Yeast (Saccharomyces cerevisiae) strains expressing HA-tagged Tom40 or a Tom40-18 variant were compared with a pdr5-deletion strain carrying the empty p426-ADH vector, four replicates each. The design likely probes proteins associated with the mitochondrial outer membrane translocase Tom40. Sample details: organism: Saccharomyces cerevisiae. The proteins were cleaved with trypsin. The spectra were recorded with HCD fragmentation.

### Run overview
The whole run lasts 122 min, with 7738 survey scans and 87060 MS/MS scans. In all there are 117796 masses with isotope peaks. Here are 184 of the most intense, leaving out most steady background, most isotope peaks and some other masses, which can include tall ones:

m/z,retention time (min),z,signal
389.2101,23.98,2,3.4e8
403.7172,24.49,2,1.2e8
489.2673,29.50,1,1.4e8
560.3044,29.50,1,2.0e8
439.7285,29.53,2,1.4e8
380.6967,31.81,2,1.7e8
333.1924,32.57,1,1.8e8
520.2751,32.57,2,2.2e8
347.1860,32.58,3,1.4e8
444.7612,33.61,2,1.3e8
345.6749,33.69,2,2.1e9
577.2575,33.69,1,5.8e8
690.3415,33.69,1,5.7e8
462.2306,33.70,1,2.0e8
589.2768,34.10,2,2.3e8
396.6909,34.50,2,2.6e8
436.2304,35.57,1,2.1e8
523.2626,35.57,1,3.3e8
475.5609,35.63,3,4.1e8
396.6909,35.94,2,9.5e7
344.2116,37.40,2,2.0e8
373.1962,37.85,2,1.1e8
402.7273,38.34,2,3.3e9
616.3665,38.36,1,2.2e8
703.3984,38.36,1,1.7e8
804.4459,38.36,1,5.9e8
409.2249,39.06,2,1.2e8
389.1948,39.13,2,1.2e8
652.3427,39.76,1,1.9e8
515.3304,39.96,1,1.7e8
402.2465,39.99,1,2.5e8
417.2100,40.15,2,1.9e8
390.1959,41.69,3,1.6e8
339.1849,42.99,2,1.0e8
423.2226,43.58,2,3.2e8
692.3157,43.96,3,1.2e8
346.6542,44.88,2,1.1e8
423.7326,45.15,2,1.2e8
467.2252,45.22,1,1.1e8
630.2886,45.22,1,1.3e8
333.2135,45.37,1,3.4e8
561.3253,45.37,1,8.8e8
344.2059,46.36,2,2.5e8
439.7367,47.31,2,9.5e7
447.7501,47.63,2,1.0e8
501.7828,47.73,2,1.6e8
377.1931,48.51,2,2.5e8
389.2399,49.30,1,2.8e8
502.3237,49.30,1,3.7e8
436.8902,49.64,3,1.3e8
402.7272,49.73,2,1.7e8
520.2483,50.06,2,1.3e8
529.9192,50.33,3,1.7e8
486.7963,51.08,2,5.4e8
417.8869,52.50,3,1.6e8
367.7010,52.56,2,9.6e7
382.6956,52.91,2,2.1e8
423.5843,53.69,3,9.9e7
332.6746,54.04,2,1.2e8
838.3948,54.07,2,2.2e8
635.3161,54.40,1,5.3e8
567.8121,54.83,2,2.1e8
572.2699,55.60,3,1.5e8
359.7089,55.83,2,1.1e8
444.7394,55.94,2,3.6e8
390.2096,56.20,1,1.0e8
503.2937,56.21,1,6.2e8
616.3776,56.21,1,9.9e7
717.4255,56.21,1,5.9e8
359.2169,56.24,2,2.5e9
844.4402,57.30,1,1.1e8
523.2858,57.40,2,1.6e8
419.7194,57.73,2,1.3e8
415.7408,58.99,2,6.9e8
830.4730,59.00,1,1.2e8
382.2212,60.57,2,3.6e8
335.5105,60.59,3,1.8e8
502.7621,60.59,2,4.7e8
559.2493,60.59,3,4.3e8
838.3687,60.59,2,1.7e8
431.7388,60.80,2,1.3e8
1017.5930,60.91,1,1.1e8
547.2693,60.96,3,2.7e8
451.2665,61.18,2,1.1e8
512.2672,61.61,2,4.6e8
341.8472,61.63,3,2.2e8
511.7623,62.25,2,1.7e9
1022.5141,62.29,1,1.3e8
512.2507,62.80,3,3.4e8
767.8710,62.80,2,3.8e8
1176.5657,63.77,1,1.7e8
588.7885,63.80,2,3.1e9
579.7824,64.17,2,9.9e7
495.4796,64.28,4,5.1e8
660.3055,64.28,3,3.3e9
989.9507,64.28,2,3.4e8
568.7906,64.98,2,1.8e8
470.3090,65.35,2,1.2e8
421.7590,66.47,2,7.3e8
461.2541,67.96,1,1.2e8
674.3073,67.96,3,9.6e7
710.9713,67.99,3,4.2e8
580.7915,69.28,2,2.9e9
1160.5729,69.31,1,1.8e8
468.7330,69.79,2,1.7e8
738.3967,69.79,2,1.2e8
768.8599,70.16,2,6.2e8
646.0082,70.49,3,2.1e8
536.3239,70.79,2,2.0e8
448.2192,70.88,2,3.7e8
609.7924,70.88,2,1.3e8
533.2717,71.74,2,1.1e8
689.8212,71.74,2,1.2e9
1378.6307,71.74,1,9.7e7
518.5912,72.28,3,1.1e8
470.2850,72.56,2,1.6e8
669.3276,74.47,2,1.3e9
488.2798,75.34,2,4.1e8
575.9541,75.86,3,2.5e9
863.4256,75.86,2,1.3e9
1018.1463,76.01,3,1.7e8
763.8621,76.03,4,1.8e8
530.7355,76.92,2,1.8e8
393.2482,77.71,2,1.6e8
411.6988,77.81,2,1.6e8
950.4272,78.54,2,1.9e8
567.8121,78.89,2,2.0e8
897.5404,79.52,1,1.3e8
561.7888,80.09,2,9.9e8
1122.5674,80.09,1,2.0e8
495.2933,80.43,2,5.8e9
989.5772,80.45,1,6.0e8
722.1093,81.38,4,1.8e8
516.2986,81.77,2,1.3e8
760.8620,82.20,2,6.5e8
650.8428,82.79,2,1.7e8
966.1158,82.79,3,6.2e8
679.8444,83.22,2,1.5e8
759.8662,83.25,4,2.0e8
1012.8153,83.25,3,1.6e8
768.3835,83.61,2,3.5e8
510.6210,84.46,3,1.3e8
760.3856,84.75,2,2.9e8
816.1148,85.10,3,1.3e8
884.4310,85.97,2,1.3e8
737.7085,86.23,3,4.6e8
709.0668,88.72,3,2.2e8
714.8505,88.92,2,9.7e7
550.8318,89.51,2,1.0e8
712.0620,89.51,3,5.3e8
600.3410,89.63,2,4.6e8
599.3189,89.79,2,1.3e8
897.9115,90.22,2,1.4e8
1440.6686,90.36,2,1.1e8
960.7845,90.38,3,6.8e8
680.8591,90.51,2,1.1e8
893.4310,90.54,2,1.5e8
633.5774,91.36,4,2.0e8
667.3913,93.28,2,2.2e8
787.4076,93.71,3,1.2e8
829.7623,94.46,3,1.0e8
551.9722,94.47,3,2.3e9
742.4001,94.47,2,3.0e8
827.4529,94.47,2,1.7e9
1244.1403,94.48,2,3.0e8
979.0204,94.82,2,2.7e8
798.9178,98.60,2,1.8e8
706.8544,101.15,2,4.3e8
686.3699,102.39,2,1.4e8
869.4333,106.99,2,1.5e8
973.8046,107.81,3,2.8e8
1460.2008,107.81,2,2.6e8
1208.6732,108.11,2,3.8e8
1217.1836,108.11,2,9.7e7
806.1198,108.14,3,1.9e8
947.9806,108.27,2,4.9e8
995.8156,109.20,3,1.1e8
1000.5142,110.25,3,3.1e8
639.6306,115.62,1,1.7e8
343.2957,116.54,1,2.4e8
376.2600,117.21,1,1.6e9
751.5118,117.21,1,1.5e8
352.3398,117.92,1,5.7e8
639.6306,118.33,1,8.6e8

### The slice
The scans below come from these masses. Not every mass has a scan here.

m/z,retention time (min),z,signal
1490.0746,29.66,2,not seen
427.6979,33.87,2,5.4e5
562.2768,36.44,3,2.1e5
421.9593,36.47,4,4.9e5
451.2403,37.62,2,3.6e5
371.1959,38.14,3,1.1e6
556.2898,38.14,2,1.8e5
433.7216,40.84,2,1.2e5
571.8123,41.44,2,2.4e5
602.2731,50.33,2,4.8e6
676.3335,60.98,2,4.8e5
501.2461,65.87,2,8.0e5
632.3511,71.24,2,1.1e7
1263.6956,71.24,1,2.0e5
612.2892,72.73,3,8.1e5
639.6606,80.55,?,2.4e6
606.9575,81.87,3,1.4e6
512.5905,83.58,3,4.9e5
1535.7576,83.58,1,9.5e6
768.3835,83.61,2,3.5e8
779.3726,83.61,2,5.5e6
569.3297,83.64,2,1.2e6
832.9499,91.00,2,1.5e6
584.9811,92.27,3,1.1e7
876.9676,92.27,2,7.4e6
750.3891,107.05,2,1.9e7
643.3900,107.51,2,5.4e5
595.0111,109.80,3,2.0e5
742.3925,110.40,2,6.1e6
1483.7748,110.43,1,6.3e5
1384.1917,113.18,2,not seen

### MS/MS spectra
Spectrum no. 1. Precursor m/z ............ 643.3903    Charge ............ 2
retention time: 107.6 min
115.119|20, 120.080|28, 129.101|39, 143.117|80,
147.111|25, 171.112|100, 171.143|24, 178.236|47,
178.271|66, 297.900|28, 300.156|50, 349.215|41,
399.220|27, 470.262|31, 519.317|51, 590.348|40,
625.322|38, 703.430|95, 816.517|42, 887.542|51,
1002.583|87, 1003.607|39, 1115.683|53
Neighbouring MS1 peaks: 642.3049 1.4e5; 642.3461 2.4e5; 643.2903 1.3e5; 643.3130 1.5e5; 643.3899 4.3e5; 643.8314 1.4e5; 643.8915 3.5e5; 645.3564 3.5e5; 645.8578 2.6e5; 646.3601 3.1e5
Possible peptides: {"AVLDALLAGLTTK": "99%"}
Fragment assignments:
115.119|20 ?, 120.080|28 ?, 129.101|39 y1-H2O, 143.117|80 a2,
147.111|25 y1, 171.112|100 b2, 171.143|24 ?, 178.236|47 ?,
178.271|66 ?, 297.900|28 ?, 300.156|50 internal LDA, 349.215|41 y3,
399.220|27 b4, 470.262|31 b5, 519.317|51 y5, 590.348|40 y6,
625.322|38 ?, 703.430|95 y7, 816.517|42 y8, 887.542|51 y9,
1002.583|87 y10, 1003.607|39 ?, 1115.683|53 y11

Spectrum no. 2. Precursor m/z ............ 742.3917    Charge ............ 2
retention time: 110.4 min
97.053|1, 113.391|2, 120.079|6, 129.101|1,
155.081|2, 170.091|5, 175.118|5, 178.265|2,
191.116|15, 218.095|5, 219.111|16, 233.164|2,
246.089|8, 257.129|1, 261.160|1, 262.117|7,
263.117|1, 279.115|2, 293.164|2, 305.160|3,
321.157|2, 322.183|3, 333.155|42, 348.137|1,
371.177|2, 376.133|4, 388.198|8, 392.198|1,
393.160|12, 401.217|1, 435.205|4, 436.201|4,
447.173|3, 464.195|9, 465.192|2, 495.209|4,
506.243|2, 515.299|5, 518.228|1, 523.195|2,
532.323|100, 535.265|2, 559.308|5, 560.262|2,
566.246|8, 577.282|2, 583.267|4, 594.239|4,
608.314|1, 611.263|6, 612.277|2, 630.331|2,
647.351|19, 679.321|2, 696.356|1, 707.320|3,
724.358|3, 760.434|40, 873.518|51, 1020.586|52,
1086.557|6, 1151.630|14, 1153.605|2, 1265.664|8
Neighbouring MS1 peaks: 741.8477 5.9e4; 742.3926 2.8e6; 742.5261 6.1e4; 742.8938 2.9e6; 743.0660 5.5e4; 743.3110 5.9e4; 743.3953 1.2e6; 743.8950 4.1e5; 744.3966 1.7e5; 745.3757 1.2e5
Possible peptides: {"AFNMFILDPIFR": "99%"}
Fragment assignments:
97.053|1 ?, 113.391|2 ?, 120.079|6 F immonium, 129.101|1 ?,
155.081|2 ?, 170.091|5 ?, 175.118|5 y1, 178.265|2 ?,
191.116|15 a2, 218.095|5 internal NM-CO, 219.111|16 b2, 233.164|2 internal FI-CO,
246.089|8 internal NM, 257.129|1 ?, 261.160|1 internal FI, 262.117|7 internal FN,
263.117|1 ?, 279.115|2 internal MF, 293.164|2 ?, 305.160|3 a3,
321.157|2 ?, 322.183|3 y2, 333.155|42 b3, 348.137|1 ?,
371.177|2 ?, 376.133|4 ?, 388.198|8 ?, 392.198|1 internal MFI,
393.160|12 internal FNM, 401.217|1 ?, 435.205|4 ?, 436.201|4 a4,
447.173|3 b4-NH3, 464.195|9 b4, 465.192|2 ?, 495.209|4 ?,
506.243|2 internal NMFI, 515.299|5 y4-NH3, 518.228|1 ?, 523.195|2 ?,
532.323|100 y4, 535.265|2 ?, 559.308|5 ?, 560.262|2 ?,
566.246|8 ?, 577.282|2 ?, 583.267|4 a5, 594.239|4 b5-NH3,
608.314|1 ?, 611.263|6 b5, 612.277|2 ?, 630.331|2 ?,
647.351|19 y5, 679.321|2 ?, 696.356|1 ?, 707.320|3 b6-NH3,
724.358|3 ?, 760.434|40 y6, 873.518|51 y7, 1020.586|52 y8,
1086.557|6 ?, 1151.630|14 y9, 1153.605|2 ?, 1265.664|8 y10

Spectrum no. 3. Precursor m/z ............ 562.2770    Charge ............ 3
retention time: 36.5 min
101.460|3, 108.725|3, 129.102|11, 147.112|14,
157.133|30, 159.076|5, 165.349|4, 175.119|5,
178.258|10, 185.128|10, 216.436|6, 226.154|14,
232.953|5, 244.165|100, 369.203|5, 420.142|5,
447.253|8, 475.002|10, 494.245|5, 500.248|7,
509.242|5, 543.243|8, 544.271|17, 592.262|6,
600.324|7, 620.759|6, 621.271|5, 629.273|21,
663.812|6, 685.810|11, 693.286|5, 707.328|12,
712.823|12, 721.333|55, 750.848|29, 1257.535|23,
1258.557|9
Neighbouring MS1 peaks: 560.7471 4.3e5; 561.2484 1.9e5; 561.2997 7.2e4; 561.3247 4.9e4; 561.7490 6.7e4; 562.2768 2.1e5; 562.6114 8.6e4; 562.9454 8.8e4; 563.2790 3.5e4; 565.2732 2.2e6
Possible peptides: {"ALSNSNHSHHLQDPK": "99%"}
Fragment assignments:
101.460|3 ?, 108.725|3 ?, 129.102|11 y1-H2O, 147.112|14 y1,
157.133|30 a2, 159.076|5 ?, 165.349|4 ?, 175.119|5 ?,
178.258|10 ?, 185.128|10 b2, 216.436|6 ?, 226.154|14 y2-H2O,
232.953|5 ?, 244.165|100 y2, 369.203|5 y6++, 420.142|5 ?,
447.253|8 ?, 475.002|10 ?, 494.245|5 ?, 500.248|7 ?,
509.242|5 ?, 543.243|8 b10++, 544.271|17 ?, 592.262|6 ?,
600.324|7 y5, 620.759|6 ?, 621.271|5 ?, 629.273|21 ?,
663.812|6 b12++, 685.810|11 ?, 693.286|5 ?, 707.328|12 y12++,
712.823|12 b13-NH3++, 721.333|55 b13++, 750.848|29 y13++, 1257.535|23 ?,
1258.557|9 ?

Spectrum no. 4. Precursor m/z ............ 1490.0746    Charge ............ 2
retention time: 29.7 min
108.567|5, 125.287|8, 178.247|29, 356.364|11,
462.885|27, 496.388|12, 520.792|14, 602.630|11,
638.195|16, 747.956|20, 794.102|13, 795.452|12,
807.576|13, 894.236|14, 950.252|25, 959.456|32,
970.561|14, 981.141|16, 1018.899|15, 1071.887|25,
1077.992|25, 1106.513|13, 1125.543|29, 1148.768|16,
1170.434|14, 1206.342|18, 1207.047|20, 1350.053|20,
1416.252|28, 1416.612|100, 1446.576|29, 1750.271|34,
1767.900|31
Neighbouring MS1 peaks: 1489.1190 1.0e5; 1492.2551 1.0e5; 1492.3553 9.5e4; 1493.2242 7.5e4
Possible peptides: no confident match

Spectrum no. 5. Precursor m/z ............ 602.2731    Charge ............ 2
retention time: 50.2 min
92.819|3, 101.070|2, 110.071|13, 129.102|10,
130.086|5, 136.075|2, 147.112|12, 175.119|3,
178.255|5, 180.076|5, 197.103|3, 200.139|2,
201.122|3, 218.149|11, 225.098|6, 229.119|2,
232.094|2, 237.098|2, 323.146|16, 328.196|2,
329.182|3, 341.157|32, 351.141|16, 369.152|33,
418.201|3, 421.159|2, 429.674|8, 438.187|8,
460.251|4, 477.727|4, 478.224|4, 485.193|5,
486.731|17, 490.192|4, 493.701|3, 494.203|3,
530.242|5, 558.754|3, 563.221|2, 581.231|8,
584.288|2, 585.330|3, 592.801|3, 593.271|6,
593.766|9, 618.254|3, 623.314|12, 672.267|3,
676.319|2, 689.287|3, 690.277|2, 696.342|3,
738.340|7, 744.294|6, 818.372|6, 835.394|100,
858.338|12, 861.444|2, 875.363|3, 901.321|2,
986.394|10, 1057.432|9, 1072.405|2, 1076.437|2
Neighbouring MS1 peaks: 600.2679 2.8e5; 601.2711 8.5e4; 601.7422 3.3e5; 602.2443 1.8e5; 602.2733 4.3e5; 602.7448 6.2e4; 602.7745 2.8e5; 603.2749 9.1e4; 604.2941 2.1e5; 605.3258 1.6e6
Possible peptides: {"SGSHPDYNQAK": "99%"}
Fragment assignments:
92.819|3 ?, 101.070|2 Q immonium, 110.071|13 H immonium, 129.102|10 y1-H2O,
130.086|5 y1-NH3, 136.075|2 Y immonium, 147.112|12 y1, 175.119|3 ?,
178.255|5 ?, 180.076|5 ?, 197.103|3 internal SH-CO, 200.139|2 y2-H2O,
201.122|3 y2-NH3, 218.149|11 y2, 225.098|6 internal SH, 229.119|2 ?,
232.094|2 b3, 237.098|2 ?, 323.146|16 ?, 328.196|2 y3-H2O,
329.182|3 y3-NH3, 341.157|32 a4, 351.141|16 b4-H2O, 369.152|33 b4,
418.201|3 y7++, 421.159|2 b8-NH3++, 429.674|8 b8++, 438.187|8 ?,
460.251|4 y4, 477.727|4 y8-H2O++, 478.224|4 y8-H2O++ isotope, 485.193|5 b9-NH3++,
486.731|17 y8++, 490.192|4 internal PDYN, 493.701|3 b9++, 494.203|3 b9++ isotope,
530.242|5 y9++, 558.754|3 y10++, 563.221|2 b6-H2O, 581.231|8 b6,
584.288|2 ?, 585.330|3 ?, 592.801|3 ?, 593.271|6 precursor-H2O++,
593.766|9 precursor-NH3++, 618.254|3 internal PDYNQ, 623.314|12 y5, 672.267|3 ?,
676.319|2 ?, 689.287|3 internal PDYNQA, 690.277|2 ?, 696.342|3 ?,
738.340|7 y6, 744.294|6 b7, 818.372|6 y7-NH3, 835.394|100 y7,
858.338|12 b8, 861.444|2 ?, 875.363|3 ?, 901.321|2 ?,
986.394|10 b9, 1057.432|9 b10, 1072.405|2 ?, 1076.437|2 ?

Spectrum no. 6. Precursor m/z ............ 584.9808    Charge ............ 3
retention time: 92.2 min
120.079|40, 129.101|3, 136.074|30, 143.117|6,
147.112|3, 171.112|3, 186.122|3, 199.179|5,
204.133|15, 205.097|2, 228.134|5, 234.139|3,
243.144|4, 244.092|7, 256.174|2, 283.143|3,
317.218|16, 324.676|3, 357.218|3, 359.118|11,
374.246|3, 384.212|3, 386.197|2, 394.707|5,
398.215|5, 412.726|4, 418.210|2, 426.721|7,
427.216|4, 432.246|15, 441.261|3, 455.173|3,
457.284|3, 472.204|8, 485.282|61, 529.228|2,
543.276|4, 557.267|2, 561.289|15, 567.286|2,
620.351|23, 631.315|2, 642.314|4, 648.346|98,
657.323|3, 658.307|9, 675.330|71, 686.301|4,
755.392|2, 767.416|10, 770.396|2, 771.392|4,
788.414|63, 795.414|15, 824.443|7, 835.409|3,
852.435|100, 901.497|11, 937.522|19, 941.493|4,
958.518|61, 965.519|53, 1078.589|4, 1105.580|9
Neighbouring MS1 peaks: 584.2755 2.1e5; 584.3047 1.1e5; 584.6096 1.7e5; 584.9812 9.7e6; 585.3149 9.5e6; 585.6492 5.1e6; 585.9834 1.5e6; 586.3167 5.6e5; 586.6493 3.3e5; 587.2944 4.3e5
Possible peptides: {"RVTQYFGLLNEDLGK": "99%"}
Fragment assignments:
120.079|40 b2-NH3++, 129.101|3 y1-H2O, 136.074|30 Y immonium, 143.117|6 internal GL-CO,
147.112|3 y1, 171.112|3 internal GL, 186.122|3 y2-H2O, 199.179|5 ?,
204.133|15 y2, 205.097|2 internal FG, 228.134|5 internal LN, 234.139|3 b4-H2O++,
243.144|4 b4++, 244.092|7 internal NE, 256.174|2 b2, 283.143|3 ?,
317.218|16 y3, 324.676|3 b5++, 357.218|3 ?, 359.118|11 internal NED,
374.246|3 ?, 384.212|3 ?, 386.197|2 y7-NH3++, 394.707|5 y7++,
398.215|5 b6++, 412.726|4 ?, 418.210|2 b7-NH3++, 426.721|7 b7++,
427.216|4 ?, 432.246|15 y4, 441.261|3 ?, 455.173|3 ?,
457.284|3 a4, 472.204|8 internal LNED, 485.282|61 b4, 529.228|2 ?,
543.276|4 y5-H2O, 557.267|2 ?, 561.289|15 y5, 567.286|2 ?,
620.351|23 a5, 631.315|2 b5-NH3, 642.314|4 ?, 648.346|98 b5,
657.323|3 y6-H2O, 658.307|9 y6-NH3, 675.330|71 y6, 686.301|4 ?,
755.392|2 ?, 767.416|10 a6, 770.396|2 y7-H2O, 771.392|4 y7-NH3,
788.414|63 y7, 795.414|15 b6, 824.443|7 a7, 835.409|3 b7-NH3,
852.435|100 b7, 901.497|11 y8, 937.522|19 a8, 941.493|4 y9-NH3,
958.518|61 y9, 965.519|53 b8, 1078.589|4 b9, 1105.580|9 y10

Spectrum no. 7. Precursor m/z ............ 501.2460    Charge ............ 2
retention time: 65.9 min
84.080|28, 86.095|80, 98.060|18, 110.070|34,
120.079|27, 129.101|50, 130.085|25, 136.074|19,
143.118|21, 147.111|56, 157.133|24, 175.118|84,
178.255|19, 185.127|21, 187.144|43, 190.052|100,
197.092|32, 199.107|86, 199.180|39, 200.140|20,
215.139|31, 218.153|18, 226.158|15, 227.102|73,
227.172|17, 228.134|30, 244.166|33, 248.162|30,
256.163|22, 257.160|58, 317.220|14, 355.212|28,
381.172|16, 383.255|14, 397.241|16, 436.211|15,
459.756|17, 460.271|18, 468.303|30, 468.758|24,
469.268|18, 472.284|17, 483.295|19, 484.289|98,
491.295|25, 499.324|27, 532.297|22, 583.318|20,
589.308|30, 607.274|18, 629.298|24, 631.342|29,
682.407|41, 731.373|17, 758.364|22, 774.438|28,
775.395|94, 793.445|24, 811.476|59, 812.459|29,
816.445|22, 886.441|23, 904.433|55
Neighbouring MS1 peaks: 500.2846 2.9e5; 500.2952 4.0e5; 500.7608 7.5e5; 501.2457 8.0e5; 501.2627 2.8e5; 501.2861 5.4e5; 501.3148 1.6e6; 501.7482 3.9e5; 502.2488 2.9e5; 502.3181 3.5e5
Possible peptides: {"PEWGHFTK": "99%"}
Fragment assignments:
84.080|28 K-NH3 immonium, 86.095|80 ?, 98.060|18 ?, 110.070|34 H immonium,
120.079|27 F immonium, 129.101|50 y1-H2O, 130.085|25 y1-NH3, 136.074|19 ?,
143.118|21 ?, 147.111|56 y1, 157.133|24 ?, 175.118|84 ?,
178.255|19 ?, 185.127|21 ?, 187.144|43 ?, 190.052|100 ?,
197.092|32 ?, 199.107|86 a2, 199.180|39 ?, 200.140|20 ?,
215.139|31 ?, 218.153|18 ?, 226.158|15 ?, 227.102|73 b2,
227.172|17 ?, 228.134|30 ?, 244.166|33 ?, 248.162|30 y2,
256.163|22 ?, 257.160|58 ?, 317.220|14 ?, 355.212|28 ?,
381.172|16 ?, 383.255|14 ?, 397.241|16 ?, 436.211|15 ?,
459.756|17 ?, 460.271|18 ?, 468.303|30 ?, 468.758|24 ?,
469.268|18 ?, 472.284|17 ?, 483.295|19 ?, 484.289|98 ?,
491.295|25 ?, 499.324|27 ?, 532.297|22 y4, 583.318|20 ?,
589.308|30 y5, 607.274|18 b5, 629.298|24 ?, 631.342|29 ?,
682.407|41 ?, 731.373|17 ?, 758.364|22 y6-NH3, 774.438|28 ?,
775.395|94 y6, 793.445|24 ?, 811.476|59 ?, 812.459|29 ?,
816.445|22 ?, 886.441|23 ?, 904.433|55 y7

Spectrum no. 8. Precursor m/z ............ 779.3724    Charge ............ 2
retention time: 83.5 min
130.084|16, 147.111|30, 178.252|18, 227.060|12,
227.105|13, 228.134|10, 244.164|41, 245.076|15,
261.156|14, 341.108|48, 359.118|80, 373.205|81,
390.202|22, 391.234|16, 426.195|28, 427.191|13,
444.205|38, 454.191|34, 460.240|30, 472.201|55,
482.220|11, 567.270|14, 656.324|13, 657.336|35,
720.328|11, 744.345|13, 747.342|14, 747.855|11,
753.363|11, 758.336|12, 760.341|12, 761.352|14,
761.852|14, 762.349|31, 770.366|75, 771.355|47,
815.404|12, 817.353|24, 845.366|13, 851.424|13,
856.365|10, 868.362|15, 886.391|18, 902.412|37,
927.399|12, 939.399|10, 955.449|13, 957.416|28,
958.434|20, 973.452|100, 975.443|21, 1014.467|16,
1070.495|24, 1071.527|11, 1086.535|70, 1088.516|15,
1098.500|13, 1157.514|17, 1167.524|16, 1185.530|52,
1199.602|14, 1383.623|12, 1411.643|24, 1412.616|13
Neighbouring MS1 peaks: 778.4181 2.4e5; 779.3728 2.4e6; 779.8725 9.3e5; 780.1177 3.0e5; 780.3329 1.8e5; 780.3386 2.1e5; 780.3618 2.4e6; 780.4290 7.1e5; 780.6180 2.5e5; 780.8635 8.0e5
Possible peptides: no confident match

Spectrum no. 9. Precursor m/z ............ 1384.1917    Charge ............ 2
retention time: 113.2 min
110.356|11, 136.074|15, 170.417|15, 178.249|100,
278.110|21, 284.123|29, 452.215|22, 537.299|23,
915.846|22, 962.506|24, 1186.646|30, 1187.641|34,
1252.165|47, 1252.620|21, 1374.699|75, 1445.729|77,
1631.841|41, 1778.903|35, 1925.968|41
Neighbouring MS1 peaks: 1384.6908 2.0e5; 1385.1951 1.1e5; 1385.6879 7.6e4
Possible peptides: {"NYPDAPAIFFSVAGMSIDENLNLLR": "90%"}
Fragment assignments:
110.356|11 ?, 136.074|15 Y immonium, 170.417|15 ?, 178.249|100 ?,
278.110|21 b2, 284.123|29 internal PDA, 452.215|22 internal PDAPA, 537.299|23 ?,
915.846|22 ?, 962.506|24 ?, 1186.646|30 y10, 1187.641|34 y10 isotope,
1252.165|47 ?, 1252.620|21 ?, 1374.699|75 y12, 1445.729|77 y13,
1631.841|41 y15, 1778.903|35 y16, 1925.968|41 y17

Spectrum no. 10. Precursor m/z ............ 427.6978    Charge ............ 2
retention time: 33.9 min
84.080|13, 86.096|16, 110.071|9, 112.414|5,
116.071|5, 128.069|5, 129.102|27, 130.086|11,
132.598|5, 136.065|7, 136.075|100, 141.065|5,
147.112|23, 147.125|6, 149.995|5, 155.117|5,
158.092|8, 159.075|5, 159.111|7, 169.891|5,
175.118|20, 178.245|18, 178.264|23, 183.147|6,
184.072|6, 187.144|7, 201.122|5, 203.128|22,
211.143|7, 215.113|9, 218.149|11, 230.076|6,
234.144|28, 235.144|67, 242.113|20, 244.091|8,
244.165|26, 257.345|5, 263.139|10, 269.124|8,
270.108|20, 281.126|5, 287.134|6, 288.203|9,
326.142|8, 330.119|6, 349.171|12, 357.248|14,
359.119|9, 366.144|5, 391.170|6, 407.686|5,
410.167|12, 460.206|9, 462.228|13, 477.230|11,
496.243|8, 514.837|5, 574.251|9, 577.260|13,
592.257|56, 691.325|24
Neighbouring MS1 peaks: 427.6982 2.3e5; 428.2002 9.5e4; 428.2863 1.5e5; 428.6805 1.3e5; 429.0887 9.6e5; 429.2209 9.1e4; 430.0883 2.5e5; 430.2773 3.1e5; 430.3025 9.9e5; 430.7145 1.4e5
Possible peptides: {"YVDQDSK": "99%"}
Fragment assignments:
84.080|13 K-NH3 immonium, 86.096|16 ?, 110.071|9 ?, 112.414|5 ?,
116.071|5 ?, 128.069|5 ?, 129.102|27 y1-H2O, 130.086|11 y1-NH3,
132.598|5 ?, 136.065|7 ?, 136.075|100 Y immonium, 141.065|5 ?,
147.112|23 y1, 147.125|6 ?, 149.995|5 ?, 155.117|5 ?,
158.092|8 ?, 159.075|5 ?, 159.111|7 ?, 169.891|5 ?,
175.118|20 ?, 178.245|18 ?, 178.264|23 ?, 183.147|6 ?,
184.072|6 ?, 187.144|7 ?, 201.122|5 ?, 203.128|22 ?,
211.143|7 ?, 215.113|9 ?, 218.149|11 ?, 230.076|6 ?,
234.144|28 y2, 235.144|67 a2, 242.113|20 ?, 244.091|8 internal DQ,
244.165|26 ?, 257.345|5 ?, 263.139|10 b2, 269.124|8 ?,
270.108|20 ?, 281.126|5 ?, 287.134|6 ?, 288.203|9 ?,
326.142|8 ?, 330.119|6 ?, 349.171|12 y3, 357.248|14 ?,
359.119|9 internal DQD, 366.144|5 ?, 391.170|6 ?, 407.686|5 ?,
410.167|12 ?, 460.206|9 y4-NH3, 462.228|13 ?, 477.230|11 y4,
496.243|8 ?, 514.837|5 ?, 574.251|9 y5-H2O, 577.260|13 ?,
592.257|56 y5, 691.325|24 y6

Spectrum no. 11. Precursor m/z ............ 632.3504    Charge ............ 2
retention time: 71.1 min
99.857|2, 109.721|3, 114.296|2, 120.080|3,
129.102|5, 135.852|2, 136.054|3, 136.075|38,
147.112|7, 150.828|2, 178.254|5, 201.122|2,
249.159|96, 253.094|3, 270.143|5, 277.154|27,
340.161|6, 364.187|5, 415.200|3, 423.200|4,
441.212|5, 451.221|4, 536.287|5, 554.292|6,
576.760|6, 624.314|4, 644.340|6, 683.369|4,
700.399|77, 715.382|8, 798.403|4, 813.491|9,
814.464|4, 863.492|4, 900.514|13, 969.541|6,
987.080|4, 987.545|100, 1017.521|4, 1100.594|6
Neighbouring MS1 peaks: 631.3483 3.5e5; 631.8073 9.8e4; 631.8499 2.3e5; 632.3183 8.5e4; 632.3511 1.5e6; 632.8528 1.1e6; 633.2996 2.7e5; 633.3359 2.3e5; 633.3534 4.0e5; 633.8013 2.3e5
Possible peptides: {"YISSLPNQTLK": "99%"}
Fragment assignments:
99.857|2 ?, 109.721|3 ?, 114.296|2 ?, 120.080|3 ?,
129.102|5 y1-H2O, 135.852|2 ?, 136.054|3 ?, 136.075|38 Y immonium,
147.112|7 y1, 150.828|2 ?, 178.254|5 ?, 201.122|2 internal IS,
249.159|96 a2, 253.094|3 ?, 270.143|5 ?, 277.154|27 b2,
340.161|6 internal PNQ, 364.187|5 b3, 415.200|3 ?, 423.200|4 ?,
441.212|5 internal PNQT, 451.221|4 b4, 536.287|5 ?, 554.292|6 internal PNQTL,
576.760|6 ?, 624.314|4 ?, 644.340|6 ?, 683.369|4 y6-NH3,
700.399|77 y6, 715.382|8 ?, 798.403|4 ?, 813.491|9 y7,
814.464|4 ?, 863.492|4 ?, 900.514|13 y8, 969.541|6 y9-H2O,
987.080|4 ?, 987.545|100 y9, 1017.521|4 ?, 1100.594|6 ?

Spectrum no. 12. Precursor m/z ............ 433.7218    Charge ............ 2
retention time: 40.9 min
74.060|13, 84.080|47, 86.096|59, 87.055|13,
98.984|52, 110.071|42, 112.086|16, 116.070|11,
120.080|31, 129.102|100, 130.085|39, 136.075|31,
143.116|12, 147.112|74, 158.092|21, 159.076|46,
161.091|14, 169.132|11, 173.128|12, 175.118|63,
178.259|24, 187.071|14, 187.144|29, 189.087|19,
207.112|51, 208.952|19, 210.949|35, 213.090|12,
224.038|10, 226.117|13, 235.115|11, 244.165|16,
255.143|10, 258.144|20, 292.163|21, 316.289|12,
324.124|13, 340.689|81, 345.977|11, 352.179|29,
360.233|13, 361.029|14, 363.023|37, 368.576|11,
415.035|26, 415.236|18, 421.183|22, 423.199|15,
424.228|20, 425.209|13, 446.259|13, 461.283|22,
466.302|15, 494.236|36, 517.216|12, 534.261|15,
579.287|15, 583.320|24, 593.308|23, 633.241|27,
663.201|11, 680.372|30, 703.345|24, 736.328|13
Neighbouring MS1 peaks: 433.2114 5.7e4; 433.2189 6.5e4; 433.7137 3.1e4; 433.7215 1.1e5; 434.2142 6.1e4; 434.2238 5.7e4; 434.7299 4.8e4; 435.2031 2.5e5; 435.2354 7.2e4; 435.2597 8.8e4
Possible peptides: {"DAPHDALK": "85%", "none of these": "15%"}
Fragment assignments:
74.060|13 ?, 84.080|47 K-NH3 immonium, 86.096|59 L/I immonium, 87.055|13 ?,
98.984|52 ?, 110.071|42 H immonium, 112.086|16 ?, 116.070|11 ?,
120.080|31 ?, 129.102|100 y1-H2O, 130.085|39 y1-NH3, 136.075|31 ?,
143.116|12 ?, 147.112|74 y1, 158.092|21 ?, 159.076|46 a2,
161.091|14 ?, 169.132|11 ?, 173.128|12 ?, 175.118|63 ?,
178.259|24 ?, 187.071|14 b2, 187.144|29 ?, 189.087|19 ?,
207.112|51 ?, 208.952|19 ?, 210.949|35 ?, 213.090|12 ?,
224.038|10 ?, 226.117|13 ?, 235.115|11 ?, 244.165|16 ?,
255.143|10 ?, 258.144|20 ?, 292.163|21 y5++, 316.289|12 ?,
324.124|13 ?, 340.689|81 y6++, 345.977|11 ?, 352.179|29 ?,
360.233|13 ?, 361.029|14 ?, 363.023|37 ?, 368.576|11 ?,
415.035|26 ?, 415.236|18 ?, 421.183|22 b4, 423.199|15 ?,
424.228|20 ?, 425.209|13 precursor-NH3++, 446.259|13 y4, 461.283|22 ?,
466.302|15 ?, 494.236|36 ?, 517.216|12 ?, 534.261|15 ?,
579.287|15 ?, 583.320|24 y5, 593.308|23 ?, 633.241|27 ?,
663.201|11 ?, 680.372|30 y6, 703.345|24 ?, 736.328|13 ?

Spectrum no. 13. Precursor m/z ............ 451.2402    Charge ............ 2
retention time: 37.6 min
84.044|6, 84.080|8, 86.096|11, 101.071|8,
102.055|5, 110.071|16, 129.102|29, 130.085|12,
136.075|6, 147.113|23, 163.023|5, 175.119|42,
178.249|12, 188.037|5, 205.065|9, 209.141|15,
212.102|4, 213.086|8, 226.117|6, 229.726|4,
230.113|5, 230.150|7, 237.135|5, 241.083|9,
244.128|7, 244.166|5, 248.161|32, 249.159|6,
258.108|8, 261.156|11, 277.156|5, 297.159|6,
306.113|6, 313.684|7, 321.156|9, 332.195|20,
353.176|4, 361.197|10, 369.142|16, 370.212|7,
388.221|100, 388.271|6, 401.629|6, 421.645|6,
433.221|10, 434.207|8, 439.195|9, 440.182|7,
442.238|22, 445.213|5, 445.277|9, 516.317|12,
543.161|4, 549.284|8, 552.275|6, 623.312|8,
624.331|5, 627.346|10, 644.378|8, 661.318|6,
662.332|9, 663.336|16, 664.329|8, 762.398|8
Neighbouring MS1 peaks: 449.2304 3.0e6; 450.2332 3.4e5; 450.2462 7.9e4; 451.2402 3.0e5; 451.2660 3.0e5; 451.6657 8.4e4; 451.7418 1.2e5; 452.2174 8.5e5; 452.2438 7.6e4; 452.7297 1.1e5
Possible peptides: {"QEQALANK": "99%"}
Fragment assignments:
84.044|6 E-H2O immonium, 84.080|8 K-NH3 immonium, 86.096|11 L/I immonium, 101.071|8 a1,
102.055|5 E immonium, 110.071|16 ?, 129.102|29 y1-H2O, 130.085|12 y1-NH3,
136.075|6 ?, 147.113|23 y1, 163.023|5 ?, 175.119|42 ?,
178.249|12 ?, 188.037|5 ?, 205.065|9 ?, 209.141|15 ?,
212.102|4 ?, 213.086|8 ?, 226.117|6 ?, 229.726|4 ?,
230.113|5 a2, 230.150|7 ?, 237.135|5 ?, 241.083|9 b2-NH3,
244.128|7 y2-NH3, 244.166|5 ?, 248.161|32 ?, 249.159|6 ?,
258.108|8 b2, 261.156|11 y2, 277.156|5 ?, 297.159|6 ?,
306.113|6 ?, 313.684|7 ?, 321.156|9 ?, 332.195|20 y3,
353.176|4 ?, 361.197|10 ?, 369.142|16 b3-NH3, 370.212|7 ?,
388.221|100 ?, 388.271|6 ?, 401.629|6 ?, 421.645|6 ?,
433.221|10 ?, 434.207|8 ?, 439.195|9 b4-H2O, 440.182|7 b4-NH3,
442.238|22 precursor-H2O++, 445.213|5 ?, 445.277|9 y4, 516.317|12 y5,
543.161|4 ?, 549.284|8 ?, 552.275|6 b5-H2O, 623.312|8 b6-H2O,
624.331|5 ?, 627.346|10 y6-NH3, 644.378|8 y6, 661.318|6 ?,
662.332|9 ?, 663.336|16 ?, 664.329|8 ?, 762.398|8 ?

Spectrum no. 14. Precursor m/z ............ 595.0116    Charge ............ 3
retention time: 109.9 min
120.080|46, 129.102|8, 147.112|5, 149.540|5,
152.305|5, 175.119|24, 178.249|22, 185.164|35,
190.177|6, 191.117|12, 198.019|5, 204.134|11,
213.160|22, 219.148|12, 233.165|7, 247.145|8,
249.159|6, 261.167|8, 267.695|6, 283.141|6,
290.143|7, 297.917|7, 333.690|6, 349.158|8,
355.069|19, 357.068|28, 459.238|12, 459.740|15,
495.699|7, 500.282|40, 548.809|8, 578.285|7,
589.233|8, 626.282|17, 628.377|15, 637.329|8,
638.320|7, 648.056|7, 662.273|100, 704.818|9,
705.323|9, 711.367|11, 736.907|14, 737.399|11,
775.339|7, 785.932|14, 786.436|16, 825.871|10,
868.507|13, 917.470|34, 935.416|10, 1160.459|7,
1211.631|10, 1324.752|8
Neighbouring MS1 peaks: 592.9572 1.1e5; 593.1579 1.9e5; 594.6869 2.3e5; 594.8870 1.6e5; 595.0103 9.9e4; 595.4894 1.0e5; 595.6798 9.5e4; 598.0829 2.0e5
Possible peptides: {"VIVFIDEVHMLLGLGK": "90%"}
Fragment assignments:
120.080|46 F immonium, 129.102|8 y1-H2O, 147.112|5 y1, 149.540|5 ?,
152.305|5 ?, 175.119|24 ?, 178.249|22 ?, 185.164|35 a2,
190.177|6 ?, 191.117|12 ?, 198.019|5 ?, 204.134|11 y2,
213.160|22 b2, 219.148|12 ?, 233.165|7 ?, 247.145|8 ?,
249.159|6 ?, 261.167|8 ?, 267.695|6 ?, 283.141|6 ?,
290.143|7 ?, 297.917|7 ?, 333.690|6 ?, 349.158|8 ?,
355.069|19 ?, 357.068|28 ?, 459.238|12 ?, 459.740|15 ?,
495.699|7 ?, 500.282|40 ?, 548.809|8 y10++, 578.285|7 ?,
589.233|8 ?, 626.282|17 ?, 628.377|15 ?, 637.329|8 ?,
638.320|7 ?, 648.056|7 ?, 662.273|100 ?, 704.818|9 ?,
705.323|9 ?, 711.367|11 ?, 736.907|14 ?, 737.399|11 ?,
775.339|7 ?, 785.932|14 y14++, 786.436|16 y14++ isotope, 825.871|10 ?,
868.507|13 y8, 917.470|34 ?, 935.416|10 ?, 1160.459|7 ?,
1211.631|10 y11, 1324.752|8 ?

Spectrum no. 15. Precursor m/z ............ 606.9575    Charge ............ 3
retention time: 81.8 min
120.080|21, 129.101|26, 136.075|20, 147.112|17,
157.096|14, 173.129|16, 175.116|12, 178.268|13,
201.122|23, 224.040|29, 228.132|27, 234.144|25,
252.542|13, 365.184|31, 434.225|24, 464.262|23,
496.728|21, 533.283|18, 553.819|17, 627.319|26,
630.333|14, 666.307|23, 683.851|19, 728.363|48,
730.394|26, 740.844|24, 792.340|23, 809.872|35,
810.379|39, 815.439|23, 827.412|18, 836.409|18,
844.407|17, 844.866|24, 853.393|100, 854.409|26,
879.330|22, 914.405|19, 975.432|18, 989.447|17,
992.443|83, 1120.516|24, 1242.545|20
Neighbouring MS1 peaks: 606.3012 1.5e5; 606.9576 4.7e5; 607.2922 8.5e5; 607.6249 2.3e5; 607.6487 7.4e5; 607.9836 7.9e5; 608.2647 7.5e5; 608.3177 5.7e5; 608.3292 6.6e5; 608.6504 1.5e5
Possible peptides: {"LSEERDFDVTYVMSK": "99%"}
Fragment assignments:
120.080|21 F immonium, 129.101|26 y1-H2O, 136.075|20 Y immonium, 147.112|17 y1,
157.096|14 ?, 173.129|16 a2, 175.116|12 ?, 178.268|13 ?,
201.122|23 b2, 224.040|29 ?, 228.132|27 ?, 234.144|25 y2,
252.542|13 ?, 365.184|31 y3, 434.225|24 ?, 464.262|23 ?,
496.728|21 ?, 533.283|18 ?, 553.819|17 ?, 627.319|26 y5,
630.333|14 ?, 666.307|23 ?, 683.851|19 ?, 728.363|48 y6,
730.394|26 ?, 740.844|24 ?, 792.340|23 ?, 809.872|35 y13++,
810.379|39 y13++ isotope, 815.439|23 ?, 827.412|18 ?, 836.409|18 ?,
844.407|17 ?, 844.866|24 y14-NH3++, 853.393|100 y14++, 854.409|26 ?,
879.330|22 ?, 914.405|19 ?, 975.432|18 ?, 989.447|17 ?,
992.443|83 b8, 1120.516|24 ?, 1242.545|20 ?

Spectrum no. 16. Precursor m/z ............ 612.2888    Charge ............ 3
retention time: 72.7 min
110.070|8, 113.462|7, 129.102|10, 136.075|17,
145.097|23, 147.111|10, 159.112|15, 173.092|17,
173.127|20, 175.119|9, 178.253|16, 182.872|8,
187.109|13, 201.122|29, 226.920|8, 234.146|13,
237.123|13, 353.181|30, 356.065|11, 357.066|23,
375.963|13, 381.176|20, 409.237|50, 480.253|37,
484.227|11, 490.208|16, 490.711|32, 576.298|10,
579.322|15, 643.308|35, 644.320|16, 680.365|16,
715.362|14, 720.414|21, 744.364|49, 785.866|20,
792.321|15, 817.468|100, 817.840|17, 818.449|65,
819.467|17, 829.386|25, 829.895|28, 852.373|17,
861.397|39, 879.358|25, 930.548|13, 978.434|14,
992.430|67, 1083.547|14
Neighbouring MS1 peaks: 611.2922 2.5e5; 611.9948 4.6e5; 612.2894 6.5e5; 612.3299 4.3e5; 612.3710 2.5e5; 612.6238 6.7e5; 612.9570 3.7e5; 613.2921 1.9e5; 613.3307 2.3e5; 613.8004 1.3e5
Relative to scan 15, the neutral mass is about 15.99 Da heavier. Recurring here: that scan's b2, b8, y1 and y2. Shifted by that mass, divided by the ion's charge: that scan's y3 to 381.176, y5 to 643.308, y6 to 744.364, y14++ to 861.397.
Possible peptides: {"LSEERDFDVTYVM[+15.9949]SK": "99%"}
Fragment assignments:
110.070|8 ?, 113.462|7 ?, 129.102|10 y1-H2O, 136.075|17 Y immonium,
145.097|23 ?, 147.111|10 y1, 159.112|15 ?, 173.092|17 ?,
173.127|20 a2, 175.119|9 ?, 178.253|16 ?, 182.872|8 ?,
187.109|13 ?, 201.122|29 b2, 226.920|8 ?, 234.146|13 y2,
237.123|13 ?, 353.181|30 ?, 356.065|11 ?, 357.066|23 ?,
375.963|13 ?, 381.176|20 y3, 409.237|50 ?, 480.253|37 y4,
484.227|11 ?, 490.208|16 ?, 490.711|32 ?, 576.298|10 ?,
579.322|15 ?, 643.308|35 y5, 644.320|16 ?, 680.365|16 y6-CH4SO,
715.362|14 ?, 720.414|21 ?, 744.364|49 y6, 785.866|20 ?,
792.321|15 ?, 817.468|100 ?, 817.840|17 ?, 818.449|65 ?,
819.467|17 ?, 829.386|25 y14-CH4SO++, 829.895|28 y14-CH4SO++ isotope, 852.373|17 y14-H2O++,
861.397|39 y14++, 879.358|25 ?, 930.548|13 ?, 978.434|14 ?,
992.430|67 b8, 1083.547|14 ?

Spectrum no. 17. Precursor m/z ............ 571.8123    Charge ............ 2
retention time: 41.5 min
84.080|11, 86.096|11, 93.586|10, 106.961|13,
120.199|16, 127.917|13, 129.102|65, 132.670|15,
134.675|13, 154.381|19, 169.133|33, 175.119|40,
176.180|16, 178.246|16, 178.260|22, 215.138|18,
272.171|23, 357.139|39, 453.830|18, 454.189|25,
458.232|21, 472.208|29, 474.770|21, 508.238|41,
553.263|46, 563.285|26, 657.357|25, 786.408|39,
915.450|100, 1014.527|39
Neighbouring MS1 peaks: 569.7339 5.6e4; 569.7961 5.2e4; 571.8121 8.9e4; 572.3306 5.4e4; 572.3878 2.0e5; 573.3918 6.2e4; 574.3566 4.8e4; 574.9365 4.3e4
Possible peptides: {"KVEEVSQAPR": "99%"}
Fragment assignments:
84.080|11 K-NH3 immonium, 86.096|11 ?, 93.586|10 ?, 106.961|13 ?,
120.199|16 ?, 127.917|13 ?, 129.102|65 ?, 132.670|15 ?,
134.675|13 ?, 154.381|19 ?, 169.133|33 ?, 175.119|40 y1,
176.180|16 ?, 178.246|16 ?, 178.260|22 ?, 215.138|18 ?,
272.171|23 y2, 357.139|39 ?, 453.830|18 ?, 454.189|25 ?,
458.232|21 y8++, 472.208|29 ?, 474.770|21 ?, 508.238|41 ?,
553.263|46 ?, 563.285|26 ?, 657.357|25 ?, 786.408|39 y7,
915.450|100 y8, 1014.527|39 y9

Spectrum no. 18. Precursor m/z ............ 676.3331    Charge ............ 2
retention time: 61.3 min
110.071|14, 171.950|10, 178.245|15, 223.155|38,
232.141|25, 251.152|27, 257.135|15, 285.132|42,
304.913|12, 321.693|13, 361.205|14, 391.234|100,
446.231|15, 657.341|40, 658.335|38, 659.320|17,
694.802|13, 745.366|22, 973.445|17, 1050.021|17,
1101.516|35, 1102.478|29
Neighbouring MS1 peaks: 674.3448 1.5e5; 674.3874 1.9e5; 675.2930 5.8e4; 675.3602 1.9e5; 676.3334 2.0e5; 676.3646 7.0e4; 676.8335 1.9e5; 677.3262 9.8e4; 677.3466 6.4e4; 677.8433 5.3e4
Possible peptides: {"HIQIDSPDVN[+0.9840]GR": "70%", "none of these": "30%"}
Fragment assignments:
110.071|14 H immonium, 171.950|10 ?, 178.245|15 ?, 223.155|38 a2,
232.141|25 y2, 251.152|27 b2, 257.135|15 ?, 285.132|42 ?,
304.913|12 ?, 321.693|13 ?, 361.205|14 b3-H2O, 391.234|100 ?,
446.231|15 y4, 657.341|40 ?, 658.335|38 ?, 659.320|17 ?,
694.802|13 ?, 745.366|22 ?, 973.445|17 y9, 1050.021|17 ?,
1101.516|35 y10, 1102.478|29 ?

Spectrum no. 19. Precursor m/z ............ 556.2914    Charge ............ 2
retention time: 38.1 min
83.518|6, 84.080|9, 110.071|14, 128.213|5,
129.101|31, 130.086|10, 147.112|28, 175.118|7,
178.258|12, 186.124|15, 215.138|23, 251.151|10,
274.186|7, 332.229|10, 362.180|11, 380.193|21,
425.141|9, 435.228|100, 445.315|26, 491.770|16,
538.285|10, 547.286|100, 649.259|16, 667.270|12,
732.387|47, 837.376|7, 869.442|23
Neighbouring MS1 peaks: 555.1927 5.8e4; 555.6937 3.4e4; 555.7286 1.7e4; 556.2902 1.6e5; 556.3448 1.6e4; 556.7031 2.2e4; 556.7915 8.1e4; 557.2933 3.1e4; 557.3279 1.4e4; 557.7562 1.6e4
Possible peptides: {"ELHGDDIGKK": "99%"}
Fragment assignments:
83.518|6 ?, 84.080|9 K-NH3 immonium, 110.071|14 H immonium, 128.213|5 ?,
129.101|31 y1-H2O, 130.086|10 y1-NH3, 147.112|28 y1, 175.118|7 ?,
178.258|12 ?, 186.124|15 internal GK, 215.138|23 a2, 251.151|10 internal LH,
274.186|7 ?, 332.229|10 y3, 362.180|11 b3-H2O, 380.193|21 b3,
425.141|9 internal HGDD, 435.228|100 y8++, 445.315|26 y4, 491.770|16 y9++,
538.285|10 ?, 547.286|100 precursor-H2O++, 649.259|16 b6-H2O, 667.270|12 b6,
732.387|47 y7, 837.376|7 b8, 869.442|23 y8

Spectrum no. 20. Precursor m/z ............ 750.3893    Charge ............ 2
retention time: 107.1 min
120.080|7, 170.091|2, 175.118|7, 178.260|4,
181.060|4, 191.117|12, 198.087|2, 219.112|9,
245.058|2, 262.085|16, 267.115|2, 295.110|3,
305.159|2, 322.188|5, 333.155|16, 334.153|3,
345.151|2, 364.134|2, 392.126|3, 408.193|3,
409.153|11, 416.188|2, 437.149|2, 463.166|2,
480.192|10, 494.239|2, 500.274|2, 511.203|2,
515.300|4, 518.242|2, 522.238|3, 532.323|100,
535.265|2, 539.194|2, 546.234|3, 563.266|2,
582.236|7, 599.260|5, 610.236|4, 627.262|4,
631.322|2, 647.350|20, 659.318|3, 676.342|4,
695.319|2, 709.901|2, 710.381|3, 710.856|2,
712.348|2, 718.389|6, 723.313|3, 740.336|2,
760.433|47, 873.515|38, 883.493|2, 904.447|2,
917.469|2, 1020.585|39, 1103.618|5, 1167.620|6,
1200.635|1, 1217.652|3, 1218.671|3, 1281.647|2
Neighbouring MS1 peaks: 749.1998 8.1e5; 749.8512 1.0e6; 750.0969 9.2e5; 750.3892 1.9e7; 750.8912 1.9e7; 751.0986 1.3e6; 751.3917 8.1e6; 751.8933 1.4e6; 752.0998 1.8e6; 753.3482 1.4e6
Compared with scan 2, the neutral mass is about 16.00 Da heavier. Shared peaks include scan 2's b3, y1, y2, y4, y5, y6, y7 and y8. Shifted by that mass: that scan's b4 to 480.192, b5 to 627.262, y9 to 1167.620.
Possible peptides: {"AFNM[+15.9949]FILDPIFR": "99%"}
Fragment assignments:
120.080|7 F immonium, 170.091|2 ?, 175.118|7 y1, 178.260|4 ?,
181.060|4 ?, 191.117|12 a2, 198.087|2 ?, 219.112|9 b2,
245.058|2 ?, 262.085|16 internal NM[+15.9949], 267.115|2 internal M[+15.9949]F-CO, 295.110|3 internal M[+15.9949]F,
305.159|2 a3, 322.188|5 y2, 333.155|16 b3, 334.153|3 ?,
345.151|2 ?, 364.134|2 ?, 392.126|3 ?, 408.193|3 internal M[+15.9949]FI,
409.153|11 internal FNM[+15.9949], 416.188|2 b4-CH4SO, 437.149|2 ?, 463.166|2 b4-NH3,
480.192|10 b4, 494.239|2 ?, 500.274|2 ?, 511.203|2 ?,
515.300|4 y4-NH3, 518.242|2 ?, 522.238|3 internal NM[+15.9949]FI, 532.323|100 y4,
535.265|2 ?, 539.194|2 ?, 546.234|3 ?, 563.266|2 ?,
582.236|7 ?, 599.260|5 a5, 610.236|4 b5-NH3, 627.262|4 b5,
631.322|2 ?, 647.350|20 y5, 659.318|3 ?, 676.342|4 b6-CH4SO,
695.319|2 ?, 709.901|2 ?, 710.381|3 ?, 710.856|2 ?,
712.348|2 a6, 718.389|6 precursor-CH4SO++, 723.313|3 b6-NH3, 740.336|2 b6,
760.433|47 y6, 873.515|38 y7, 883.493|2 ?, 904.447|2 ?,
917.469|2 ?, 1020.585|39 y8, 1103.618|5 y9-CH4SO, 1167.620|6 y9,
1200.635|1 ?, 1217.652|3 ?, 1218.671|3 ?, 1281.647|2 ?

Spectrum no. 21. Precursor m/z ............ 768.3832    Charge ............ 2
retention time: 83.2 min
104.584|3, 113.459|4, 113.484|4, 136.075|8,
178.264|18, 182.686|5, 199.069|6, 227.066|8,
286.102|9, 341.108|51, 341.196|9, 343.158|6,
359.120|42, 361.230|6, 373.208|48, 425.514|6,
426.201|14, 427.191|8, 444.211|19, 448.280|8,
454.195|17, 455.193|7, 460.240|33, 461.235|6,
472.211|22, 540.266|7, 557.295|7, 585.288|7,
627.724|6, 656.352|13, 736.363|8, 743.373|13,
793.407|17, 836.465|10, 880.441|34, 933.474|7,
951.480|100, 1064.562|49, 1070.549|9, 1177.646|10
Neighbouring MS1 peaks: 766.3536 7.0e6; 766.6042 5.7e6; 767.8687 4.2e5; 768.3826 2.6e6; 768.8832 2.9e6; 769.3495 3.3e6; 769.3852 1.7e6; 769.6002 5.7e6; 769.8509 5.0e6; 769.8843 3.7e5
Possible peptides: {"EDNLIASGYLSPEK": "99%"}
Fragment assignments:
104.584|3 ?, 113.459|4 ?, 113.484|4 ?, 136.075|8 Y immonium,
178.264|18 ?, 182.686|5 ?, 199.069|6 ?, 227.066|8 b2-H2O,
286.102|9 ?, 341.108|51 b3-H2O, 341.196|9 ?, 343.158|6 ?,
359.120|42 b3, 361.230|6 ?, 373.208|48 y3, 425.514|6 ?,
426.201|14 ?, 427.191|8 ?, 444.211|19 ?, 448.280|8 ?,
454.195|17 b4-H2O, 455.193|7 ?, 460.240|33 y4, 461.235|6 ?,
472.211|22 ?, 540.266|7 ?, 557.295|7 a5, 585.288|7 b5,
627.724|6 ?, 656.352|13 ?, 736.363|8 ?, 743.373|13 ?,
793.407|17 y7, 836.465|10 ?, 880.441|34 y8, 933.474|7 y9-H2O,
951.480|100 y9, 1064.562|49 y10, 1070.549|9 ?, 1177.646|10 y11

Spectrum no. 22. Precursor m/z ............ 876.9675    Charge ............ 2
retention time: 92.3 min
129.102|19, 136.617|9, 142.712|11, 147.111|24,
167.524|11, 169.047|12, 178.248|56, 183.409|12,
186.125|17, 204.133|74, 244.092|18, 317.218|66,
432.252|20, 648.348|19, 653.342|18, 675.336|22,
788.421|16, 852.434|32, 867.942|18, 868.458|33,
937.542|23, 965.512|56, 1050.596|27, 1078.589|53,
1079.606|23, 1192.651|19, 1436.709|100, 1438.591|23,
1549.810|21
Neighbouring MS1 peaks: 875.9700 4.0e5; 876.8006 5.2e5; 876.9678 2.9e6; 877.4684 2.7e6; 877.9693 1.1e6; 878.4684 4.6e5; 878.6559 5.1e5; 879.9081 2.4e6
Same neutral mass as scan 6, in a different charge state and at about the same time. The peaks in common include scan 6's b8, b9, y1, y2, y3, y4, y6 and y7.
Possible peptides: {"RVTQYFGLLNEDLGK": "99%"}
Fragment assignments:
129.102|19 y1-H2O, 136.617|9 ?, 142.712|11 ?, 147.111|24 y1,
167.524|11 ?, 169.047|12 ?, 178.248|56 ?, 183.409|12 ?,
186.125|17 y2-H2O, 204.133|74 y2, 244.092|18 internal NE, 317.218|66 y3,
432.252|20 y4, 648.348|19 b5, 653.342|18 ?, 675.336|22 y6,
788.421|16 y7, 852.434|32 b7, 867.942|18 ?, 868.458|33 precursor-NH3++,
937.542|23 ?, 965.512|56 b8, 1050.596|27 ?, 1078.589|53 b9,
1079.606|23 ?, 1192.651|19 b10, 1436.709|100 b12, 1438.591|23 ?,
1549.810|21 b13

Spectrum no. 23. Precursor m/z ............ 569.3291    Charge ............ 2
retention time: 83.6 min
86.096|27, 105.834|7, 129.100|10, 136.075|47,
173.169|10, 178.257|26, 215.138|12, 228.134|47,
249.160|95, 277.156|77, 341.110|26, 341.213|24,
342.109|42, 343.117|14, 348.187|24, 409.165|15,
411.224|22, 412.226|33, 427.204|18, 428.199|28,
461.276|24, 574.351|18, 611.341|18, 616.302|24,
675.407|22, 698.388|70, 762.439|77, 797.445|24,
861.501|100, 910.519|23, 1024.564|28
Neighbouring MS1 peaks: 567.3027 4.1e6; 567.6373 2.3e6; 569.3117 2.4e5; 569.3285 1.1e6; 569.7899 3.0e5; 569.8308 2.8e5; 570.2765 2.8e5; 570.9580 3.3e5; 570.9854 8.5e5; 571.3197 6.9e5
Possible peptides: {"LYVSTLIGSGK": "99%"}
Fragment assignments:
86.096|27 L/I immonium, 105.834|7 ?, 129.100|10 ?, 136.075|47 Y immonium,
173.169|10 ?, 178.257|26 ?, 215.138|12 internal TL, 228.134|47 ?,
249.160|95 a2, 277.156|77 b2, 341.110|26 ?, 341.213|24 ?,
342.109|42 ?, 343.117|14 ?, 348.187|24 y4, 409.165|15 ?,
411.224|22 ?, 412.226|33 ?, 427.204|18 ?, 428.199|28 ?,
461.276|24 y5, 574.351|18 y6, 611.341|18 ?, 616.302|24 ?,
675.407|22 y7, 698.388|70 ?, 762.439|77 y8, 797.445|24 ?,
861.501|100 y9, 910.519|23 ?, 1024.564|28 y10

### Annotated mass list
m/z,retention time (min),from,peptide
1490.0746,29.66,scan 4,unknown
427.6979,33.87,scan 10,YVDQDSK
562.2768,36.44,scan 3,ALSNSNHSHHLQDPK
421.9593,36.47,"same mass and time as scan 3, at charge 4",ALSNSNHSHHLQDPK
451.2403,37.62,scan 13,QEQALANK
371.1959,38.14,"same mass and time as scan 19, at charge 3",ELHGDDIGKK
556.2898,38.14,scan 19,ELHGDDIGKK
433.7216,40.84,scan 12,DAPHDALK
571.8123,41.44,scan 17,KVEEVSQAPR
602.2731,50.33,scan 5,SGSHPDYNQAK
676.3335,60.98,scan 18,HIQIDSPDVN[+0.9840]GR (uncertain)
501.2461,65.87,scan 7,PEWGHFTK
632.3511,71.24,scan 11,YISSLPNQTLK
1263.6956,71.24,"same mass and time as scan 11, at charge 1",YISSLPNQTLK
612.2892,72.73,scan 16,LSEERDFDVTYVM[+15.9949]SK
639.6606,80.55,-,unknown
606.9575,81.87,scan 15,LSEERDFDVTYVMSK
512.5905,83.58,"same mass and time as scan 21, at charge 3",EDNLIASGYLSPEK
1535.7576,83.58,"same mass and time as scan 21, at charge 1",EDNLIASGYLSPEK
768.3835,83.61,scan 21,EDNLIASGYLSPEK
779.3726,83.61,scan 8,unknown
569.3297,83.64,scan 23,LYVSTLIGSGK
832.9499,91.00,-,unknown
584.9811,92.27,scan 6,RVTQYFGLLNEDLGK
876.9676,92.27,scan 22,RVTQYFGLLNEDLGK
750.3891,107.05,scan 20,AFNM[+15.9949]FILDPIFR
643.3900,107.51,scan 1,AVLDALLAGLTTK
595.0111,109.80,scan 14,VIVFIDEVHMLLGLGK
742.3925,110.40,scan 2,AFNMFILDPIFR
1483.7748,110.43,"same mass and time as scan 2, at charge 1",AFNMFILDPIFR
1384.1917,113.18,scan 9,NYPDAPAIFFSVAGMSIDENLNLLR